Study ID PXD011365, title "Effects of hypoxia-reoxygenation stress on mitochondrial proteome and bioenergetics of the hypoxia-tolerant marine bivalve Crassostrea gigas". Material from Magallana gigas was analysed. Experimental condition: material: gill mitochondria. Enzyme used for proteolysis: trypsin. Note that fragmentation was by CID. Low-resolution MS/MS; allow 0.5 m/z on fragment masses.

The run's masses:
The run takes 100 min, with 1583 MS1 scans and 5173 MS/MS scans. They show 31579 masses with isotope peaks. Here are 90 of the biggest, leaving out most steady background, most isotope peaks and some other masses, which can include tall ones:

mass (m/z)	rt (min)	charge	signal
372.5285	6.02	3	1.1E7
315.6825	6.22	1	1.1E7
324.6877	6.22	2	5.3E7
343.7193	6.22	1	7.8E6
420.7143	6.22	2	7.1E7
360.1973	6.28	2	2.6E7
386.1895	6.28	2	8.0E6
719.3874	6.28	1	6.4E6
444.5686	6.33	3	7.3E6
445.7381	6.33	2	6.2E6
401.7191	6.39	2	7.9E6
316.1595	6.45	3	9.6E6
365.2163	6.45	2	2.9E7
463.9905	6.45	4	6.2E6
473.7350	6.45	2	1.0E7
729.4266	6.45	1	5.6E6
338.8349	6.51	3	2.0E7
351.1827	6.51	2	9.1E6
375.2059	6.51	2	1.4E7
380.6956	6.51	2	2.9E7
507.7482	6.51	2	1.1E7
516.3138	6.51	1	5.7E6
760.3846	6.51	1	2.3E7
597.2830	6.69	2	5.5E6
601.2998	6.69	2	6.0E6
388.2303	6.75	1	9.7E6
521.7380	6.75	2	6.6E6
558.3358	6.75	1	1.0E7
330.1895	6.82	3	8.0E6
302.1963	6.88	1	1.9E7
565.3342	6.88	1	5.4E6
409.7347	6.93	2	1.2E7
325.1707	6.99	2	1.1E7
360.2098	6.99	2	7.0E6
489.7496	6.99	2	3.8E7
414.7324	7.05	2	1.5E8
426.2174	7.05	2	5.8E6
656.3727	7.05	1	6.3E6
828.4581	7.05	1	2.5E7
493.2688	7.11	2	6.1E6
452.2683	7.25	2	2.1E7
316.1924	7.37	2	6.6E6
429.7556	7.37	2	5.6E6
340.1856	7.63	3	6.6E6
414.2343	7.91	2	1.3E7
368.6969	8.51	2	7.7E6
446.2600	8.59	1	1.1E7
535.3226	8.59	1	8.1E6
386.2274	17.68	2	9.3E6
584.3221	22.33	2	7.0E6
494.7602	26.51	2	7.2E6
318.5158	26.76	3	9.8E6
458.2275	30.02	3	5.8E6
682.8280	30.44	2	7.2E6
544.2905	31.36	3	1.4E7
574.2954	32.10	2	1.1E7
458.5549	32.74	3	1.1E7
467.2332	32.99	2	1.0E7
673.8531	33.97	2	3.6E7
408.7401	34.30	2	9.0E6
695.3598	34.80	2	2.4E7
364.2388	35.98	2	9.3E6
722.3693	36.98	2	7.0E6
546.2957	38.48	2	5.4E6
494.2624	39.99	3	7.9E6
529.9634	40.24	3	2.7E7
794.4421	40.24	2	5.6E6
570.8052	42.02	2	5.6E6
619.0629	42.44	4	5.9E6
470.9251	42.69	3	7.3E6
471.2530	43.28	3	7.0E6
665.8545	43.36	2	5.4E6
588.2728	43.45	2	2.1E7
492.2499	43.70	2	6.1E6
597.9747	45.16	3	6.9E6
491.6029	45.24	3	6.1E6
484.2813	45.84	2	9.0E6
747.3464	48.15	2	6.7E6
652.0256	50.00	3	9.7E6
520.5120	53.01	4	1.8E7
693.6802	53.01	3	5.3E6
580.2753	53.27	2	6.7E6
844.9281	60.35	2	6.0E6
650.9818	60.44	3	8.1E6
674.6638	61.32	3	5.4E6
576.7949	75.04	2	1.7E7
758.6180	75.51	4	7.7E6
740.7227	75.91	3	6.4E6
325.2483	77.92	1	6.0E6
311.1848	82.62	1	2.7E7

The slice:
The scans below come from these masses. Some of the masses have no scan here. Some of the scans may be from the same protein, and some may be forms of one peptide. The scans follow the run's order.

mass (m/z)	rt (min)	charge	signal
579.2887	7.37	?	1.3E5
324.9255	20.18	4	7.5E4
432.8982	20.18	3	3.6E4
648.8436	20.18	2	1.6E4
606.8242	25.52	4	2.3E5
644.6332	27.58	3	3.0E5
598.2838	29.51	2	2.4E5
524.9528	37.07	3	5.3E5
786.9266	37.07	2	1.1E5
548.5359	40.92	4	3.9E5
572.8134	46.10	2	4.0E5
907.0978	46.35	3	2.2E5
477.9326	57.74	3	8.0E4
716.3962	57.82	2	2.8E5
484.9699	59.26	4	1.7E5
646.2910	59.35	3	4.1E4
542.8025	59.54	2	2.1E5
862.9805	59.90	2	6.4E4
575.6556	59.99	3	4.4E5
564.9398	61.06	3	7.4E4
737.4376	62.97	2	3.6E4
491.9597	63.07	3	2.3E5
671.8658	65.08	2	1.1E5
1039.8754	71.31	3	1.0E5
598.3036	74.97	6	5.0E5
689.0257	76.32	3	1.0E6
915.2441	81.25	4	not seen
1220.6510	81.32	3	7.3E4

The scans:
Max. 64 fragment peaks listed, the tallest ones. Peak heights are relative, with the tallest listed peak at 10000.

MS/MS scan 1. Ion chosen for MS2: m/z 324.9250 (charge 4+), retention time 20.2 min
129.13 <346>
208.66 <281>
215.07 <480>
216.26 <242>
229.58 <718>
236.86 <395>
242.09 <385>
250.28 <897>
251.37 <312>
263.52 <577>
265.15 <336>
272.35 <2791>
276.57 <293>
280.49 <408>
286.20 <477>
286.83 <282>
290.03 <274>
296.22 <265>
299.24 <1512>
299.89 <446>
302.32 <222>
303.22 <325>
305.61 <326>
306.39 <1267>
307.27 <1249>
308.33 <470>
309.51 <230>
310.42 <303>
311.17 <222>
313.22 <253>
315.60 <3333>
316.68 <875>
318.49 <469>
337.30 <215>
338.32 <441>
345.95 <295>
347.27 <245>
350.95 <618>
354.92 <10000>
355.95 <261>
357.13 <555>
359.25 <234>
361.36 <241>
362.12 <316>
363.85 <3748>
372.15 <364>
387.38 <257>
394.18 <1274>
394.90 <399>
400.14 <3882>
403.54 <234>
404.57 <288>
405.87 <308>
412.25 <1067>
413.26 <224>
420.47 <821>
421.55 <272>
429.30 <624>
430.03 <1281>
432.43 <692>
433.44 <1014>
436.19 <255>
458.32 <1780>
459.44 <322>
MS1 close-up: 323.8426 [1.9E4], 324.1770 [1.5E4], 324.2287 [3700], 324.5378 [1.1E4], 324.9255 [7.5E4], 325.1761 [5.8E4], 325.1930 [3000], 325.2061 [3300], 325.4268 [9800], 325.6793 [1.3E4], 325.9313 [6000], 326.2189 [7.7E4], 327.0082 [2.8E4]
Interpretation: VKDDIEALHEK (secure, 99%)
From: Dynein heavy chain, cytoplasmic (CGI_10004652, K1QHK9, Magallana gigas)
Annotation: {"299.24": "y5++", "354.92": "y6-H2O++", "363.85": "y6++", "400.14": "y10+++", "420.47": "y7++", "458.32": "b4+", "459.44": "b4+ isotope"}

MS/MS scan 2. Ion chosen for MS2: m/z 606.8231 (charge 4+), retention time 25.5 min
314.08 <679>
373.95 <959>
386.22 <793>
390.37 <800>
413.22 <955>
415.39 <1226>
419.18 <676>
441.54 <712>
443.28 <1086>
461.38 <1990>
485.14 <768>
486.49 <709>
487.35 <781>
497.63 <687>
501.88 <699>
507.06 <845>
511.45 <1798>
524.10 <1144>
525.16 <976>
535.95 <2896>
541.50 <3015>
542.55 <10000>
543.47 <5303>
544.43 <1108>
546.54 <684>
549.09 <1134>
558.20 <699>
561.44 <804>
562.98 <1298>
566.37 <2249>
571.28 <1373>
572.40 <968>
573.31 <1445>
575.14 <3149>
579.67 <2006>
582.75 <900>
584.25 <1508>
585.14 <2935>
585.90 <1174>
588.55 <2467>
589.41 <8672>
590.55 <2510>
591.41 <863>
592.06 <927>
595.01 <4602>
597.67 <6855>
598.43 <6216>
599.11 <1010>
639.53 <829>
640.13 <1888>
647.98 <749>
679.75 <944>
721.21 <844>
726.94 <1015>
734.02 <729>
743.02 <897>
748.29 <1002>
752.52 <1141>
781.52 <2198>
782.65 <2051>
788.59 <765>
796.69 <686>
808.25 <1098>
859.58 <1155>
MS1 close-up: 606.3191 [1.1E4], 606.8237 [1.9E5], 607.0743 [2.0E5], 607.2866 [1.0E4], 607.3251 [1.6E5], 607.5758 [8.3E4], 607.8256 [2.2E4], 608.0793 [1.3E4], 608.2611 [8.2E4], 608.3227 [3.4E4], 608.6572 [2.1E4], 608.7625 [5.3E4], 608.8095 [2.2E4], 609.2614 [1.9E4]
Interpretation: unassigned

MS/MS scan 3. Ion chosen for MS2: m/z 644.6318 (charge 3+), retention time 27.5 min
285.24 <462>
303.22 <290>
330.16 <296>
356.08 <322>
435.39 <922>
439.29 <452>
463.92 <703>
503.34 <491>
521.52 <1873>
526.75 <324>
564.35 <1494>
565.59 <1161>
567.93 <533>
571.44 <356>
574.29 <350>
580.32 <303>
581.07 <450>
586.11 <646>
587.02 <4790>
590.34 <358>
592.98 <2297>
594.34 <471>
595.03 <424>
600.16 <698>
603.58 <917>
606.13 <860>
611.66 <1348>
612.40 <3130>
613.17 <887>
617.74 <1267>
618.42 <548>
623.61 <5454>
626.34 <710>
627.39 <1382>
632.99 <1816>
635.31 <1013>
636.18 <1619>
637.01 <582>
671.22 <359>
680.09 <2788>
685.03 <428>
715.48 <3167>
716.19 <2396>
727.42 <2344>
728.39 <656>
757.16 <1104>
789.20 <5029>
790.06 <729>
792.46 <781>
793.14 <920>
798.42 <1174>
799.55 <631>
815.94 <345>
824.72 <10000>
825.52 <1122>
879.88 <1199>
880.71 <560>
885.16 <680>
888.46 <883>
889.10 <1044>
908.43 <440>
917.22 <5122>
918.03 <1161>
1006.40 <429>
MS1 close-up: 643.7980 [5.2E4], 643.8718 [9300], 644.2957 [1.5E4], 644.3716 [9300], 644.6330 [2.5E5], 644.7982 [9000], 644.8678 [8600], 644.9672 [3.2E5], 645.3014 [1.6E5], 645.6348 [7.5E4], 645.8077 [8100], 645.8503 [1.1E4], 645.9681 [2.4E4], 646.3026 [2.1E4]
Interpretation: VGQAM(+15.99)ASTEDKAYEIM(+15.99)R (secure, 99%)
From: Dolichyl-diphosphooligosaccharide--protein glycosyltransferase subunit STT3A (A0A8W8NHW1, Magallana gigas)
Annotation: {"285.24": "b3+", "435.39": "y3+", "503.34": "b5+", "521.52": "y8++", "564.35": "y4+", "567.93": "b11++", "574.29": "b6+", "586.11": "y9++", "592.98": "y15+++", "603.58": "b12++", "627.39": "y10-H2O++", "636.18": "y10++", "680.09": "y11++", "685.03": "b13++", "715.48": "y12++", "727.42": "y5+", "728.39": "y5+ isotope", "789.20": "y13++", "798.42": "y6+", "799.55": "y6+ isotope", "824.72": "y14++", "888.46": "y15++", "917.22": "y16++", "1006.40": "b10+"}

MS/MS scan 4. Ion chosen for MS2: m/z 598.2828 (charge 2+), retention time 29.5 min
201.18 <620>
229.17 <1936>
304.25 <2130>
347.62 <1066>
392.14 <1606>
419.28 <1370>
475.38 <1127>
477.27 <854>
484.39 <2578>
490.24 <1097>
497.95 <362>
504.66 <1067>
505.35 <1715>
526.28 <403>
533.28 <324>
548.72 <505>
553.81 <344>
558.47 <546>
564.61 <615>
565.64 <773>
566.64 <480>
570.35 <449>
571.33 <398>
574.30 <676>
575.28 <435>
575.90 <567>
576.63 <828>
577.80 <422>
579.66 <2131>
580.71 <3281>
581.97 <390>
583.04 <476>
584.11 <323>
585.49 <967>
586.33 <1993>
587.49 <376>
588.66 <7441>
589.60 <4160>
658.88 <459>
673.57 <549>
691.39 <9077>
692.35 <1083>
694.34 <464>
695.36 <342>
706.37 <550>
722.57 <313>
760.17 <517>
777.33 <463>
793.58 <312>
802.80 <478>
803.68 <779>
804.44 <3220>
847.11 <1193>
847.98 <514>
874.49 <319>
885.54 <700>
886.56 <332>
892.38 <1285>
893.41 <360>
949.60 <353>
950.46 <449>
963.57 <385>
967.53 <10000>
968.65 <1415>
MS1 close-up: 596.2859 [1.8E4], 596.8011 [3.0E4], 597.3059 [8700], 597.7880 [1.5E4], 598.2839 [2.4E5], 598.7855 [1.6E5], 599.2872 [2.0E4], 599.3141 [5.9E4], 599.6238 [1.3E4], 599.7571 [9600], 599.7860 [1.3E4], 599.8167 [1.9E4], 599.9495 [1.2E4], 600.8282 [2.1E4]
Interpretation: VEYLSNADER (secure, 99%)
From: Dynein heavy chain, cytoplasmic (CGI_10004652, K1QHK9, Magallana gigas)
Annotation: {"201.18": "a2+", "229.17": "b2+", "304.25": "y2+", "392.14": "b3+", "419.28": "y3+", "475.38": "y8-H2O++", "477.27": "a4+", "484.39": "y8++", "490.24": "y4+", "505.35": "b4+", "574.30": "b5-H2O+", "586.33": "y5-H2O+", "587.49": "y5-H2O+ isotope", "691.39": "y6+", "692.35": "y6+ isotope", "706.37": "b6+", "804.44": "y7+", "874.49": "b8-H2O+", "892.38": "b8+", "893.41": "b8+ isotope", "949.60": "y8-H2O+", "950.46": "y8-NH3+", "967.53": "y8+", "968.65": "y8+ isotope"}

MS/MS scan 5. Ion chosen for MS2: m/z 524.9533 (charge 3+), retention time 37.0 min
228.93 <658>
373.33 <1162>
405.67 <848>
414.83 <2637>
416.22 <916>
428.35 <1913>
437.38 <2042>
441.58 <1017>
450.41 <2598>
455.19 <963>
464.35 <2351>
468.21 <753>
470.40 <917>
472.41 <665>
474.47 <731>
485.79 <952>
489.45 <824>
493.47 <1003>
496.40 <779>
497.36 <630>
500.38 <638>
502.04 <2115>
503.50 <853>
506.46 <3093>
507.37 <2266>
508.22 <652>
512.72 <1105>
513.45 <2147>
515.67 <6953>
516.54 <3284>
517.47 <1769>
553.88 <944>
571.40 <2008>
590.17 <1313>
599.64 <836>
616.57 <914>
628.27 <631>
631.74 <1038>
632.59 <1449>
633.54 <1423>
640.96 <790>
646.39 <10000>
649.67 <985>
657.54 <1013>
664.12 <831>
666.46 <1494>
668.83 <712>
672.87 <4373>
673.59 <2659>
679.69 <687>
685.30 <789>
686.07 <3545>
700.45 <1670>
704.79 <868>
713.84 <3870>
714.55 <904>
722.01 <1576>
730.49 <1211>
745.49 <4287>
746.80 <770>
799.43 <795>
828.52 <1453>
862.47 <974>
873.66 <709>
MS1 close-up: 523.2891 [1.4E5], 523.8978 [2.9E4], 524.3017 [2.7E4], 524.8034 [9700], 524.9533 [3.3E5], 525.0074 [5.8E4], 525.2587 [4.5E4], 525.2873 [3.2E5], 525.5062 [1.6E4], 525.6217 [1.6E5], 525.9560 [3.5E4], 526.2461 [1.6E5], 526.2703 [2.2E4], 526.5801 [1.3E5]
Interpretation: IKETVEQVEELQK (secure, 99%)
From: Dynein heavy chain, cytoplasmic (CGI_10004652, K1QHK9, Magallana gigas)
Annotation: {"373.33": "y6++", "414.83": "b7++", "437.38": "y7++", "464.35": "b8++", "472.41": "b4+", "500.38": "y4-NH3+", "502.04": "y8++", "571.40": "b5+", "640.96": "b11-H2O++", "646.39": "y5+", "666.46": "y11++", "700.45": "b6+", "713.84": "b12++", "730.49": "y12++", "745.49": "y6+", "828.52": "b7+", "873.66": "y7+"}

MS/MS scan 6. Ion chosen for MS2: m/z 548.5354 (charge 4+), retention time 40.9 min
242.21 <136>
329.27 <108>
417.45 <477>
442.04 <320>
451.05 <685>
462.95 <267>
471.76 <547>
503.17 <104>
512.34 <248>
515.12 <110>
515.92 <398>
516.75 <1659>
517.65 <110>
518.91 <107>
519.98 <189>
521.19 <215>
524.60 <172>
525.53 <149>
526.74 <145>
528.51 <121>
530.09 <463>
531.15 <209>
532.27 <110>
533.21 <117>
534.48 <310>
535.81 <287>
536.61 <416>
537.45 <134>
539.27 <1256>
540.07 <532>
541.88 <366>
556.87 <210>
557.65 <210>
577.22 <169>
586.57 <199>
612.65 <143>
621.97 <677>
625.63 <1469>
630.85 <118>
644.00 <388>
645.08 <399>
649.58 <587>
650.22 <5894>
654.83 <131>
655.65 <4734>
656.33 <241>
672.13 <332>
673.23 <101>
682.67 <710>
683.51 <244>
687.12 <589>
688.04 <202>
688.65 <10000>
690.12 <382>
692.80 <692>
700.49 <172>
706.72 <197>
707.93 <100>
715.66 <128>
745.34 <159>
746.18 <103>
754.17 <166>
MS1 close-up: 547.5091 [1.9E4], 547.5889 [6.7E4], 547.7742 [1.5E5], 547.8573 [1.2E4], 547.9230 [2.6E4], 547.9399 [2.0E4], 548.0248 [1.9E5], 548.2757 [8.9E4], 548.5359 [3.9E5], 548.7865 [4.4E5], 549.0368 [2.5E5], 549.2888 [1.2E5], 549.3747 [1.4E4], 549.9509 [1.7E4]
Interpretation: GAVTKVEQEPSEIDLYREK (probable, 95%)
From: Transmembrane protein 143 (A0A8W8JR26, Magallana gigas)
Annotation: {"471.76": "b9++", "539.27": "b6-NH3+", "540.07": "b6-NH3+ isotope", "625.63": "y10++", "655.65": "y16+++", "688.65": "y17+++"}

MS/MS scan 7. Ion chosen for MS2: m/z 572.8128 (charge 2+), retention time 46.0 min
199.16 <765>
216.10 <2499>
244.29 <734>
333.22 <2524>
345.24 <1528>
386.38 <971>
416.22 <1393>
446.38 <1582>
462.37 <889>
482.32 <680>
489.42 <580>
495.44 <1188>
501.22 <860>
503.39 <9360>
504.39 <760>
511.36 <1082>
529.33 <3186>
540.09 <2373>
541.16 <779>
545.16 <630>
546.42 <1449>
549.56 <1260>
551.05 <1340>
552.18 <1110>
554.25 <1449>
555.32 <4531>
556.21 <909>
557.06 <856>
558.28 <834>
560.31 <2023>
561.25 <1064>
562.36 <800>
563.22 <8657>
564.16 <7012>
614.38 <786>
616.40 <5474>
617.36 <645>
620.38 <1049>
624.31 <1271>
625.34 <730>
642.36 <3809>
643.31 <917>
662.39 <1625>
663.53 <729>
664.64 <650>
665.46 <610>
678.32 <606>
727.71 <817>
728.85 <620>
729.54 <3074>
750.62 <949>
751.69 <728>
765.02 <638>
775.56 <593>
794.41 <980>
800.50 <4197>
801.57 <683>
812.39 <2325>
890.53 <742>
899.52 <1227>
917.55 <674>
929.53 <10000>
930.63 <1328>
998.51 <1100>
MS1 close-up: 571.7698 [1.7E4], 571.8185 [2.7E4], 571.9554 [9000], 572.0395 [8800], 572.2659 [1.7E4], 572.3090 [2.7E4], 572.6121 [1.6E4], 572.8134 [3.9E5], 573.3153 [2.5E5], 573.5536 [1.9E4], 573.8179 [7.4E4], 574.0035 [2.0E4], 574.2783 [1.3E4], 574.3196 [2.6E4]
Interpretation: SQEALLGLGEK (secure, 99%)
From: Dynein heavy chain, cytoplasmic (CGI_10004652, K1QHK9, Magallana gigas)
Annotation: {"199.16": "b2-NH3+", "216.10": "b2+", "333.22": "y3+", "345.24": "b3+", "416.22": "b4+", "446.38": "y4+", "503.39": "y5+", "504.39": "y5+ isotope", "511.36": "b5-H2O+", "529.33": "b5+", "614.38": "a6+", "616.40": "y6+", "617.36": "y6+ isotope", "624.31": "b6-H2O+", "642.36": "b6+", "643.31": "b6+ isotope", "729.54": "y7+", "794.41": "b8-H2O+", "800.50": "y8+", "801.57": "y8+ isotope", "812.39": "b8+", "929.53": "y9+", "930.63": "y9+ isotope", "998.51": "b10+"}

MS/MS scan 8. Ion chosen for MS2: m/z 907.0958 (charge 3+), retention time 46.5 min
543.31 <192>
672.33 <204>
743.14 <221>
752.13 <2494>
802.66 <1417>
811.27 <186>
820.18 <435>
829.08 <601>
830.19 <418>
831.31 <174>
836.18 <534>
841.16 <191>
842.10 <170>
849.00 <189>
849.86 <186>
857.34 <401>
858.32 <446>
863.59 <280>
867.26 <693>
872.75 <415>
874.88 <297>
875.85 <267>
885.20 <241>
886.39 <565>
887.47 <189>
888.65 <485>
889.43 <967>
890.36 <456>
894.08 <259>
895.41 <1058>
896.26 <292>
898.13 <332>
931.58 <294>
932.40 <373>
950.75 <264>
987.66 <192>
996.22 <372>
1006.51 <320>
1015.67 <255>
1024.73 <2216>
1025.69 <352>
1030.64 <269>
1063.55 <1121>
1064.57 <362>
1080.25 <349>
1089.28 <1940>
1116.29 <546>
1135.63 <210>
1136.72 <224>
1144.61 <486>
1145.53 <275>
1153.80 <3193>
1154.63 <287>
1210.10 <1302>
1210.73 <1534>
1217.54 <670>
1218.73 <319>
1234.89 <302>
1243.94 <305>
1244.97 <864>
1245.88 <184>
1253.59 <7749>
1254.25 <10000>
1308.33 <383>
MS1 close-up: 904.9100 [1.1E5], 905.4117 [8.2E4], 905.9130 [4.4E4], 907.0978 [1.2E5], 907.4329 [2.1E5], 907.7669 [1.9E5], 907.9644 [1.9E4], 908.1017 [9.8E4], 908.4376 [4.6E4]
Interpretation: NVSLEEGEEETPKTLGGENEETLSK (secure, 99%)
From: Dynein heavy chain, cytoplasmic (CGI_10004652, K1QHK9, Magallana gigas)
Annotation: {"672.33": "b6+", "752.13": "y14++", "802.66": "y15++", "829.08": "b15++", "857.34": "b16++", "858.32": "b8+", "932.40": "y8-NH3+", "1006.51": "y9+", "1024.73": "y19++", "1063.55": "y10+", "1064.57": "y10+ isotope", "1089.28": "y20++", "1116.29": "b10+", "1153.80": "y21++", "1210.10": "y22++", "1217.54": "b11+", "1218.73": "b11+ isotope", "1244.97": "y23-NH3++ or y23-H2O++", "1253.59": "y23++"}

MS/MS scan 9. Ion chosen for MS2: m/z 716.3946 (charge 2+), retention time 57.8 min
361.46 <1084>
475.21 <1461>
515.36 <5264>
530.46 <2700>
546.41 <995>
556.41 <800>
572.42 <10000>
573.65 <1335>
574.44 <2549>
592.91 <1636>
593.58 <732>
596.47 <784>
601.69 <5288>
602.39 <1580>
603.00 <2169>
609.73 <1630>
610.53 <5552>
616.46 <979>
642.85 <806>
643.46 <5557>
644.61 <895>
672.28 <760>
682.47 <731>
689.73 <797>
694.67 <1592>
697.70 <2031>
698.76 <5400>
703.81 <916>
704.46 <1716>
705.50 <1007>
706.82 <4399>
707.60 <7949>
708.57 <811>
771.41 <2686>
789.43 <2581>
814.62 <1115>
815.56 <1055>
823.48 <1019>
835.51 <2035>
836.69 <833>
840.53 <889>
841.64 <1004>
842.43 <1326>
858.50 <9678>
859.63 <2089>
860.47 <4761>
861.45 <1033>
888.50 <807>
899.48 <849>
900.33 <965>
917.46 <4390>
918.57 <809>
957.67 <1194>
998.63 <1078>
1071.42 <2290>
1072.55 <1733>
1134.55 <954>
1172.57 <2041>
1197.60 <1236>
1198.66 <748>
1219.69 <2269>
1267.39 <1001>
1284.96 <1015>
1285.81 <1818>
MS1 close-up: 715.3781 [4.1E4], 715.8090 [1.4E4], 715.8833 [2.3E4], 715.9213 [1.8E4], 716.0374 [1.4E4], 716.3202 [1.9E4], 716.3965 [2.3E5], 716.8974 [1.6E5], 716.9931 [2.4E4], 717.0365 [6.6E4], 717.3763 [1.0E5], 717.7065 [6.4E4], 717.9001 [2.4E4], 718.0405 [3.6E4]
Interpretation: LVFDVSQAGPGTLK (secure, 99%)
From: Filamin-B (A0A8W8IRX2, Magallana gigas)
Annotation: {"475.21": "b4+", "515.36": "y5+", "546.41": "a5+", "556.41": "b5-H2O+", "572.42": "y6+", "574.44": "b5+", "610.53": "y12++", "643.46": "y7+", "644.61": "y7+ isotope", "707.60": "prec-H2O++", "771.41": "y8+", "789.43": "b7+", "840.53": "y9-H2O+", "842.43": "b8-H2O+", "858.50": "y9+", "859.63": "y9+ isotope", "860.47": "b8+", "861.45": "b8+ isotope", "899.48": "b9-H2O+", "917.46": "b9+", "918.57": "b9+ isotope", "957.67": "y10+", "1071.42": "b11+", "1072.55": "y11+", "1172.57": "b12+", "1219.69": "y12+", "1285.81": "b13+"}

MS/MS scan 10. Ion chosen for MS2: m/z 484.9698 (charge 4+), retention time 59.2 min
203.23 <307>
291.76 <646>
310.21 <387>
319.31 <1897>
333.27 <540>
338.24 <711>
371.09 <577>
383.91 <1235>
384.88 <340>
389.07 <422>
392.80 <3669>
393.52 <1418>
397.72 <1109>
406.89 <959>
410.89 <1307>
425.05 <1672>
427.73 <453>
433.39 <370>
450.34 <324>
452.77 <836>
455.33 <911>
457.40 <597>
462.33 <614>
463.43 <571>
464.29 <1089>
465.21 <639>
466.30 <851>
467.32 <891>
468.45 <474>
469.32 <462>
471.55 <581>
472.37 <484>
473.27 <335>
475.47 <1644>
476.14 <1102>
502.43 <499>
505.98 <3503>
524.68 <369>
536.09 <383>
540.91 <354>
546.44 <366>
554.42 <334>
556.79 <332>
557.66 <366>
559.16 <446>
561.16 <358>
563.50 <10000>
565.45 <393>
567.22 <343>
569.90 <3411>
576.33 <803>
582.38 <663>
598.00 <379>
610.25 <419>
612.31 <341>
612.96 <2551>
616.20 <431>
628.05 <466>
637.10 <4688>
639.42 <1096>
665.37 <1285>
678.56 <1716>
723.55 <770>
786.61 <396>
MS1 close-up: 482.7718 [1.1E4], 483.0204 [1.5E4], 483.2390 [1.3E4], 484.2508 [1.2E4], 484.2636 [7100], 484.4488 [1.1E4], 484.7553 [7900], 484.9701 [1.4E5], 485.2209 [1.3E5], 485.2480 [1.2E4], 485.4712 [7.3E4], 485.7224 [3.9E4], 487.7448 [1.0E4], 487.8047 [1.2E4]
Interpretation: TERDYFDSHFGPFYR (secure, 99%)
From: Niemann-Pick C1 protein (CGI_10004512, K1QD13, Magallana gigas)
Annotation: {"338.24": "y2+", "406.89": "b6++", "425.05": "y10+++", "452.77": "b11+++", "455.33": "b7-H2O++", "462.33": "y7++", "464.29": "b7++", "467.32": "y3-H2O+", "505.98": "y8++", "563.50": "y9++", "569.90": "y13+++", "576.33": "b9++", "582.38": "y4+", "612.96": "y14+++", "637.10": "y10++", "639.42": "y5+", "665.37": "b5+", "678.56": "b11++"}

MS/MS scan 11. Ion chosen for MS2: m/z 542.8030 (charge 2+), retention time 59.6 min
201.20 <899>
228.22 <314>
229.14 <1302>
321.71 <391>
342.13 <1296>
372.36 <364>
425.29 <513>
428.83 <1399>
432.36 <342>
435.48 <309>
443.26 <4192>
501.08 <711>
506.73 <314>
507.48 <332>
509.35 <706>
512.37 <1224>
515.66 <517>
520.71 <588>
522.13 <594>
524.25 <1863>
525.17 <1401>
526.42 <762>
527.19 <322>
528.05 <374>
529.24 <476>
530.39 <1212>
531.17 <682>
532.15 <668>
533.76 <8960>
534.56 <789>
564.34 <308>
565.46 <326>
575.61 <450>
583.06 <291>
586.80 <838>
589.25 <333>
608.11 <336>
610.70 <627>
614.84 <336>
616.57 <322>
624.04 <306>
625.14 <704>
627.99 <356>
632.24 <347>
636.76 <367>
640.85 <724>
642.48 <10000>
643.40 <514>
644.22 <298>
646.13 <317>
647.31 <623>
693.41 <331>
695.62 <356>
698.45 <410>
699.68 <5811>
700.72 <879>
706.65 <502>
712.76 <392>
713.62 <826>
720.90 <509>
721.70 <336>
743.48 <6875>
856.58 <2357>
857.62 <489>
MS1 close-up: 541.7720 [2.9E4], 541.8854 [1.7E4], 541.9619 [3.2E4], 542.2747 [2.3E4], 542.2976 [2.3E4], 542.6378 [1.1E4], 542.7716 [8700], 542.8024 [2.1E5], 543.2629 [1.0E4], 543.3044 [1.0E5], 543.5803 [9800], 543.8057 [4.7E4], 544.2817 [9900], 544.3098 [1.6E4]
Interpretation: DLLTPLEQR (probable, 95%)
From: Transmembrane protein 143 (A0A8W8JR26, Magallana gigas)
Annotation: {"201.20": "a2+", "229.14": "b2+", "342.13": "b3+", "425.29": "b4-H2O+", "428.83": "y7++", "432.36": "y3+", "443.26": "b4+", "512.37": "a5+", "533.76": "prec-H2O++", "642.48": "y5+", "643.40": "y5+ isotope", "743.48": "y6+", "856.58": "y7+", "857.62": "y7+ isotope"}

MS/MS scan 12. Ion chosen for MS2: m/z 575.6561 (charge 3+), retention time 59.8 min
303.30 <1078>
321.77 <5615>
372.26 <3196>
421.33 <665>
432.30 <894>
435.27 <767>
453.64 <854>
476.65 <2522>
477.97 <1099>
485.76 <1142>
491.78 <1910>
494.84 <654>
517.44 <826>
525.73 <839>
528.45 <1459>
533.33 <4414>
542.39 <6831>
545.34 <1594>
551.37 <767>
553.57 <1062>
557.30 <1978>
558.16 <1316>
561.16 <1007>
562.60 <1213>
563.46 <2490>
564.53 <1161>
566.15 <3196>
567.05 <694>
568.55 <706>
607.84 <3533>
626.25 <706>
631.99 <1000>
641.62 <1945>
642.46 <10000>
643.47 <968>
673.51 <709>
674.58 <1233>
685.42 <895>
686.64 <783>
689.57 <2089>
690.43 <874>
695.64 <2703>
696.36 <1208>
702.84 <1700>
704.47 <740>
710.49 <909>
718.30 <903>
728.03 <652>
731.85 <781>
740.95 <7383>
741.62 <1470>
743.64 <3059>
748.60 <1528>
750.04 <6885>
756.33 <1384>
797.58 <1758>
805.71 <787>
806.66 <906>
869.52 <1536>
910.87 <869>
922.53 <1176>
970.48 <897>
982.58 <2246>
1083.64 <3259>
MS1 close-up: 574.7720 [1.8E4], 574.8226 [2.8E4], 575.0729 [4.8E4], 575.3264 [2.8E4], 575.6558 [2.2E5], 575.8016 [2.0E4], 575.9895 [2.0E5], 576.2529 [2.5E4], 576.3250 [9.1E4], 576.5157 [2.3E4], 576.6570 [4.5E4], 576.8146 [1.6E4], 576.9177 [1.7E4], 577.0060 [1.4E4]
Against scan 11, the neutral mass is about 640.36 Da heavier. The peaks in common include scan 11's y3+, y5+ and y6+. Shifted by that mass: scan 11's b2+ to 869.52 (b7+ here), b3+ to 982.58 (b8+ here), b4+ to 1083.64 (b9+ here).
Interpretation: IIEERDLLTPLEQR (secure, 99%)
From: Transmembrane protein 143 (A0A8W8JR26, Magallana gigas)
Annotation: {"303.30": "y2+", "372.26": "y6++", "432.30": "y3+", "435.27": "b7++", "491.78": "b8++", "533.33": "b9-H2O++", "542.39": "b9++", "545.34": "y4+", "642.46": "y5+", "643.47": "y5+ isotope", "685.42": "y11++", "740.95": "y12-H2O++", "743.64": "y6+", "750.04": "y12++", "756.33": "b6+", "797.58": "y13-H2O++", "806.66": "y13++", "869.52": "b7+", "982.58": "b8+", "1083.64": "b9+"}

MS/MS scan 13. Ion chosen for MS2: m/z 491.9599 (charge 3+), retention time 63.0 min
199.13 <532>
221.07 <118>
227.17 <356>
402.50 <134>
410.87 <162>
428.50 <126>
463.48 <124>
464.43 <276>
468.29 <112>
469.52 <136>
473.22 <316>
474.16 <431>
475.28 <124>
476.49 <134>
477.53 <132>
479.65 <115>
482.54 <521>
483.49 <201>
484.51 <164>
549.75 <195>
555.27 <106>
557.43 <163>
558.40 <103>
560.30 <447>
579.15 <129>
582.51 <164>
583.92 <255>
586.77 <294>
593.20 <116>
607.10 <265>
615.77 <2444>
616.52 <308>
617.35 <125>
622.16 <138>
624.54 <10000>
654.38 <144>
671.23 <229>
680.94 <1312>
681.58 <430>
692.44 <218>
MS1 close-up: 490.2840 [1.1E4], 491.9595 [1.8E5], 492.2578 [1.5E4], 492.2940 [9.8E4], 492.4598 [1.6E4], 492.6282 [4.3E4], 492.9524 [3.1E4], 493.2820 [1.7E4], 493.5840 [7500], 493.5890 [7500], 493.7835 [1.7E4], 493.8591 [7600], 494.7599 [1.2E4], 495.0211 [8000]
Interpretation: LLQEAVKDIAVFK (secure, 99%)
From: Dynein heavy chain, cytoplasmic (CGI_10004652, K1QHK9, Magallana gigas)
Annotation: {"199.13": "a2+", "227.17": "b2+", "464.43": "y4+", "615.77": "y11-H2O++ or y11-NH3++", "624.54": "y11++", "680.94": "y12++", "692.44": "y6+"}

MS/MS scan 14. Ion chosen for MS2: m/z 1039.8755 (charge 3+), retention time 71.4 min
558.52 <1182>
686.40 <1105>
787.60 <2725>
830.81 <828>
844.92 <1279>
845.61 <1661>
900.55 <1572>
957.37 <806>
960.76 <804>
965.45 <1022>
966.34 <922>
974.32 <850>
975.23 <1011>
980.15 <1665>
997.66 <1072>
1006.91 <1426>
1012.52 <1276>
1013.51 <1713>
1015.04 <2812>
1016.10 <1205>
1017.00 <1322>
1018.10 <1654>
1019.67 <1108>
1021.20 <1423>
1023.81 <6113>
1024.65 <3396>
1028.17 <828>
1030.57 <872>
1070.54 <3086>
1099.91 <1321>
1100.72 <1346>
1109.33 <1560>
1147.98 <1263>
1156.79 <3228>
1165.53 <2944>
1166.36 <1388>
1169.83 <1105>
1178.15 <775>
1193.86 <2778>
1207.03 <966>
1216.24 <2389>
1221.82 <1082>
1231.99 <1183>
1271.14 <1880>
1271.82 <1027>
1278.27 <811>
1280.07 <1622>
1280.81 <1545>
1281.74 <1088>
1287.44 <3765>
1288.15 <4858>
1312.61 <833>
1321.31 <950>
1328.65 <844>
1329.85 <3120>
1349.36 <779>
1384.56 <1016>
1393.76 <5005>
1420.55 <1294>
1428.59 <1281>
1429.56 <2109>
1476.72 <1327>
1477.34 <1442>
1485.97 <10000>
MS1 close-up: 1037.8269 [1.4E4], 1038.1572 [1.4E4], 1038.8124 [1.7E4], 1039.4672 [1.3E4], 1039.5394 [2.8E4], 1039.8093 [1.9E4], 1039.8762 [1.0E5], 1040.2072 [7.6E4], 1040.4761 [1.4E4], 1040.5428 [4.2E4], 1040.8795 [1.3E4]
Interpretation: SRSELEQQSIDTANTSEAVGLITQVQALK with an M+1 precursor (probable, 90%)
From: Dynein heavy chain, cytoplasmic (CGI_10004652, K1QHK9, Magallana gigas)
Annotation: {"686.40": "y6+", "787.60": "y7+", "830.81": "b15++", "900.55": "y8+", "974.32": "b18++", "980.15": "y19++", "1013.51": "y9+", "1015.04": "b19-H2O++", "1023.81": "b19++", "1070.54": "y10+", "1109.33": "b21++", "1156.79": "b22-H2O++", "1165.53": "b22++", "1169.83": "y11+", "1216.24": "b23++", "1280.07": "b24++", "1329.85": "b25++", "1393.76": "y26++ or b26++", "1429.56": "b27++", "1485.97": "b28++"}

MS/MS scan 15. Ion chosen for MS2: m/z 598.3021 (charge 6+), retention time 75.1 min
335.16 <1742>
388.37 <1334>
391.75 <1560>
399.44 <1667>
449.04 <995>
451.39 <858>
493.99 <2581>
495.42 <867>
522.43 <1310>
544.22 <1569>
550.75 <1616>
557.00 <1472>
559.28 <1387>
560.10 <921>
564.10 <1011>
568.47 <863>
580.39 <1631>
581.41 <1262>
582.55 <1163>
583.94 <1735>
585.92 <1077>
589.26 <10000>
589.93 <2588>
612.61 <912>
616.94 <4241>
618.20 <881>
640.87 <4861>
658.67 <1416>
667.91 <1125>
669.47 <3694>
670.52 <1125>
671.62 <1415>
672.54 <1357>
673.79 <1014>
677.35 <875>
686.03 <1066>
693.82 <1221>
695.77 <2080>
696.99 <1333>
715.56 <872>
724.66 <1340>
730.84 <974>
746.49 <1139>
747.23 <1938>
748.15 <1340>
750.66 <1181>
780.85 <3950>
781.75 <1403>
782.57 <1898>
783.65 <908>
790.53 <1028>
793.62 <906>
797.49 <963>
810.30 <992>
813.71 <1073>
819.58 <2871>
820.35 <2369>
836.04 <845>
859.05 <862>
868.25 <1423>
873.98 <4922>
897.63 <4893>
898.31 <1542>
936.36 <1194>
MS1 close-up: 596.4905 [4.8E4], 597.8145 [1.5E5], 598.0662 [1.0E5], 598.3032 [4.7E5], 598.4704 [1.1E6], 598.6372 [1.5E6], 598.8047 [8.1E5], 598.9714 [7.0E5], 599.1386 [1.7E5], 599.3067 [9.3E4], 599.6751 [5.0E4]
Interpretation: IHHPDVSDSEDSKLQFHLIADAYAILGNVHSR (secure, 99%)
From: DnaJ-like protein subfamily C member 30 (CGI_10000691, K1QH24, Magallana gigas)
Annotation: {"388.37": "b3+", "399.44": "y3+", "616.94": "b11++", "669.47": "y6+", "670.52": "y6+ isotope", "724.66": "b13++", "780.85": "b14++", "782.57": "y7+", "783.65": "y7+ isotope", "873.98": "b23+++", "897.63": "b24+++"}

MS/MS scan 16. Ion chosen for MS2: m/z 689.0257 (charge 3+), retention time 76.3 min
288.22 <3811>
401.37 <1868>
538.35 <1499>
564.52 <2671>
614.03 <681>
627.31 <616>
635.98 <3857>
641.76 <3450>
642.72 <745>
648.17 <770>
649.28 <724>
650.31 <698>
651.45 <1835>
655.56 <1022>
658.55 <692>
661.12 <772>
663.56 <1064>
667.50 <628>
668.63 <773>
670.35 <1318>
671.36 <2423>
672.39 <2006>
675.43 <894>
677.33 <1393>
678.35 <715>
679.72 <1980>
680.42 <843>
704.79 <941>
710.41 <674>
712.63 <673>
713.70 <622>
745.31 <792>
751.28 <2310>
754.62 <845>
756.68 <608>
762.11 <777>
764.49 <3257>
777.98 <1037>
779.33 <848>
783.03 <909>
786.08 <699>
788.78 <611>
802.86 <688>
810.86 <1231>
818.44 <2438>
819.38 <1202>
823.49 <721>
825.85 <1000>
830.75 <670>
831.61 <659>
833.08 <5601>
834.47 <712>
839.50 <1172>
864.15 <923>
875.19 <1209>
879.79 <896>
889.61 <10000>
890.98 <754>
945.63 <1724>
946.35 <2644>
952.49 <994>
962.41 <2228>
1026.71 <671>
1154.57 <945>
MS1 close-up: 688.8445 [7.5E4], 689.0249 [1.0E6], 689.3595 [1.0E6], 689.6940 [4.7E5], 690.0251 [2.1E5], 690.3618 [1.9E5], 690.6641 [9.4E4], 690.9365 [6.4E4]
Interpretation: AAPVQATAELSDFAEYLLR (secure, 99%)
From: Dynein heavy chain, cytoplasmic (CGI_10004652, K1QHK9, Magallana gigas)
Annotation: {"288.22": "y2+", "401.37": "y3+", "538.35": "b6+", "564.52": "y4+", "614.03": "y10++", "651.45": "b13++", "675.43": "y5-H2O+", "710.41": "b8+", "751.28": "b15++", "764.49": "y6+", "833.08": "b16++", "839.50": "b9+", "864.15": "y15++", "889.61": "b17++", "946.35": "b18++", "952.49": "b10+", "962.41": "y17++", "1026.71": "y8+", "1154.57": "b12+"}

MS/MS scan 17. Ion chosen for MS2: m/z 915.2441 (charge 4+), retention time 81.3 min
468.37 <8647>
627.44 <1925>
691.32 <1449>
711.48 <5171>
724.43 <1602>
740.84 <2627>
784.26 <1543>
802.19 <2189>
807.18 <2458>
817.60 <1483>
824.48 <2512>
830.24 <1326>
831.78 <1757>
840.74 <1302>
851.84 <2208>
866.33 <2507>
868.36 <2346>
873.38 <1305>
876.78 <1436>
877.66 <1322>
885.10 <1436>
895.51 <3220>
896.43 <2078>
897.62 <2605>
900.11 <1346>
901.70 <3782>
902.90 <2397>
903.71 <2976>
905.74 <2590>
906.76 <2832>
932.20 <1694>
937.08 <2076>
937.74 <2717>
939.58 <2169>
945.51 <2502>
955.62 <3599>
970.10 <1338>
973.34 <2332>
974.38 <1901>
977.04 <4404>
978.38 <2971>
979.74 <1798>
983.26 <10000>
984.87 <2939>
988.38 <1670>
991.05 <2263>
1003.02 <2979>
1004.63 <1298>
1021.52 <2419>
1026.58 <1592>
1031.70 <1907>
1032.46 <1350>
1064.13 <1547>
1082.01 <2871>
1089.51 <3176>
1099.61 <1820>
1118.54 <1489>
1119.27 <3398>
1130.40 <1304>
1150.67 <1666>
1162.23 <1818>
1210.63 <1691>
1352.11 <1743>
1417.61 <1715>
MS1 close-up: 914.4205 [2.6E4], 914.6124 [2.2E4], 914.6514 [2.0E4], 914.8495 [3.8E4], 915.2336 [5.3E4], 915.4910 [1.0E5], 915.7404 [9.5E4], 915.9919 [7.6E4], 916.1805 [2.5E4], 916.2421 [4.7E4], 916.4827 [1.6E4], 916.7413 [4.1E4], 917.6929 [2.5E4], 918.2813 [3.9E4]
Interpretation: NPSDLTALNDVLQVVDNTLNVLADSVLLDQPPVR (uncertain, 60%)
From: Dynein heavy chain, cytoplasmic (CGI_10004652, K1QHK9, Magallana gigas), if the peptide is right
Annotation: {"468.37": "y4+", "711.48": "y6+", "824.48": "y7+", "937.74": "y8+", "955.62": "b18++", "1089.51": "y20++", "1210.63": "b23++"}

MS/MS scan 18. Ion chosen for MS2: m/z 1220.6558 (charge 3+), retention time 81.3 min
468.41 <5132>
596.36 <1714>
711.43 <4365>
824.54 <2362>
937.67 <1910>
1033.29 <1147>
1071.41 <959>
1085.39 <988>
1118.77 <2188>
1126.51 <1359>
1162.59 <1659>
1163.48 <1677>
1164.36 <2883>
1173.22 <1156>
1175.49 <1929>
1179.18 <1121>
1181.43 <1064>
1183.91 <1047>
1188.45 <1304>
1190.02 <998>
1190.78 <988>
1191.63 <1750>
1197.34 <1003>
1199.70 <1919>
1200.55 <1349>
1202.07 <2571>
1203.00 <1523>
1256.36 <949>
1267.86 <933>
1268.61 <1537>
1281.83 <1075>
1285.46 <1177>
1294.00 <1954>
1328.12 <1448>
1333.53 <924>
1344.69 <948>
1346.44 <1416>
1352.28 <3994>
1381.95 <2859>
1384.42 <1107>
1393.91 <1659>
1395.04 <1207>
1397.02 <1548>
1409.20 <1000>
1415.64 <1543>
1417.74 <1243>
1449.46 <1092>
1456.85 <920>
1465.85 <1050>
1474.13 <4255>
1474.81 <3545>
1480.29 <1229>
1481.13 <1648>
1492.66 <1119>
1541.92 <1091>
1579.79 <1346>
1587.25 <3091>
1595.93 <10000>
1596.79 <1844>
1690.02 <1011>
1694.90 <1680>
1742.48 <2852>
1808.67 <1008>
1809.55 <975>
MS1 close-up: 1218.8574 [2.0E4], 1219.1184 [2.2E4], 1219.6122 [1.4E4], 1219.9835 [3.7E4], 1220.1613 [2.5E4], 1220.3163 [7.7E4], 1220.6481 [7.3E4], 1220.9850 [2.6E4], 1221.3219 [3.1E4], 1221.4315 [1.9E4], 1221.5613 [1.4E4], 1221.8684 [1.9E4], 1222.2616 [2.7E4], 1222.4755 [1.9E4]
Interpretation: NPSDLTALNDVLQVVDNTLNVLADSVLLDQPPVR with an M+2 precursor (probable, 90%)
From: Dynein heavy chain, cytoplasmic (CGI_10004652, K1QHK9, Magallana gigas)
Annotation: {"468.41": "y4+", "596.36": "y5+", "711.43": "y6+", "824.54": "y7+", "937.67": "y8+", "1118.77": "b21++", "1175.49": "b22++", "1352.28": "b26-H2O++", "1417.74": "b27++", "1474.13": "b28++", "1480.29": "y27++", "1579.79": "b15+", "1587.25": "b30-H2O++", "1595.93": "b30++", "1694.90": "b16+", "1742.48": "b33++"}

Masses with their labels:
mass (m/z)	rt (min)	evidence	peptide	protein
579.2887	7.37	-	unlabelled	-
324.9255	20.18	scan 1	VKDDIEALHEK	Dynein heavy chain, cytoplasmic (K1QHK9)
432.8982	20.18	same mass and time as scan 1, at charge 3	VKDDIEALHEK	Dynein heavy chain, cytoplasmic (K1QHK9)
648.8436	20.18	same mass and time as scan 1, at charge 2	VKDDIEALHEK	Dynein heavy chain, cytoplasmic (K1QHK9)
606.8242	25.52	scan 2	unlabelled	-
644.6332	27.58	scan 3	VGQAM(+15.99)ASTEDKAYEIM(+15.99)R	Dolichyl-diphosphooligosaccharide--protein glycosyltransferase subunit STT3A (A0A8W8NHW1)
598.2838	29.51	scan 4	VEYLSNADER	Dynein heavy chain, cytoplasmic (K1QHK9)
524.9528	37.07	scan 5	IKETVEQVEELQK	Dynein heavy chain, cytoplasmic (K1QHK9)
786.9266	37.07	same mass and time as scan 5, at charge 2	IKETVEQVEELQK	Dynein heavy chain, cytoplasmic (K1QHK9)
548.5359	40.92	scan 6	GAVTKVEQEPSEIDLYREK	Transmembrane protein 143 (A0A8W8JR26)
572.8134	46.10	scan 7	SQEALLGLGEK	Dynein heavy chain, cytoplasmic (K1QHK9)
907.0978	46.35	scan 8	NVSLEEGEEETPKTLGGENEETLSK	Dynein heavy chain, cytoplasmic (K1QHK9)
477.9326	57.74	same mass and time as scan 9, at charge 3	LVFDVSQAGPGTLK	Filamin-B (A0A8W8IRX2)
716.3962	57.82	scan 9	LVFDVSQAGPGTLK	Filamin-B (A0A8W8IRX2)
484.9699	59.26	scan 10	TERDYFDSHFGPFYR	Niemann-Pick C1 protein (K1QD13)
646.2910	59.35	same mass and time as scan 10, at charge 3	TERDYFDSHFGPFYR	Niemann-Pick C1 protein (K1QD13)
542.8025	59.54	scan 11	DLLTPLEQR	Transmembrane protein 143 (A0A8W8JR26)
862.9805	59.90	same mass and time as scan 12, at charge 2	IIEERDLLTPLEQR	Transmembrane protein 143 (A0A8W8JR26)
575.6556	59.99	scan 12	IIEERDLLTPLEQR	Transmembrane protein 143 (A0A8W8JR26)
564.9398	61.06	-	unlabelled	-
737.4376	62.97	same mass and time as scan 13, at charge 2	LLQEAVKDIAVFK	Dynein heavy chain, cytoplasmic (K1QHK9)
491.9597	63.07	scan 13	LLQEAVKDIAVFK	Dynein heavy chain, cytoplasmic (K1QHK9)
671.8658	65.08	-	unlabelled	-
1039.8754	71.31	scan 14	SRSELEQQSIDTANTSEAVGLITQVQALK with an M+1 precursor	Dynein heavy chain, cytoplasmic (K1QHK9)
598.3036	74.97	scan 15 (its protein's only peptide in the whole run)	IHHPDVSDSEDSKLQFHLIADAYAILGNVHSR	DnaJ-like protein subfamily C member 30 (K1QH24) (rests on one peptide)
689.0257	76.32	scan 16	AAPVQATAELSDFAEYLLR	Dynein heavy chain, cytoplasmic (K1QHK9)
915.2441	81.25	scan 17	NPSDLTALNDVLQVVDNTLNVLADSVLLDQPPVR (uncertain)	Dynein heavy chain, cytoplasmic (K1QHK9), if the peptide is right
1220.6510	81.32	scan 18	NPSDLTALNDVLQVVDNTLNVLADSVLLDQPPVR with an M+2 precursor	Dynein heavy chain, cytoplasmic (K1QHK9)

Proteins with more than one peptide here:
- Scans 1, 4, 5, 7, 8, 13, 14, 16 and 18: 9 peptides of Dynein heavy chain, cytoplasmic (CGI_10004652, K1QHK9, Magallana gigas). These scans cover residues 12-30, 608-618, 1146-1174, 1713-1725, 1770-1803, 2576-2600, 3396-3408, 3825-3834 and 4185-4195 of its 4927 residues. Scan 17 may belong here too.
- Scans 6, 11 and 12: 3 peptides of Transmembrane protein 143 (A0A8W8JR26, Magallana gigas). These scans cover residues 68-86 and 99-112 of its 525 residues.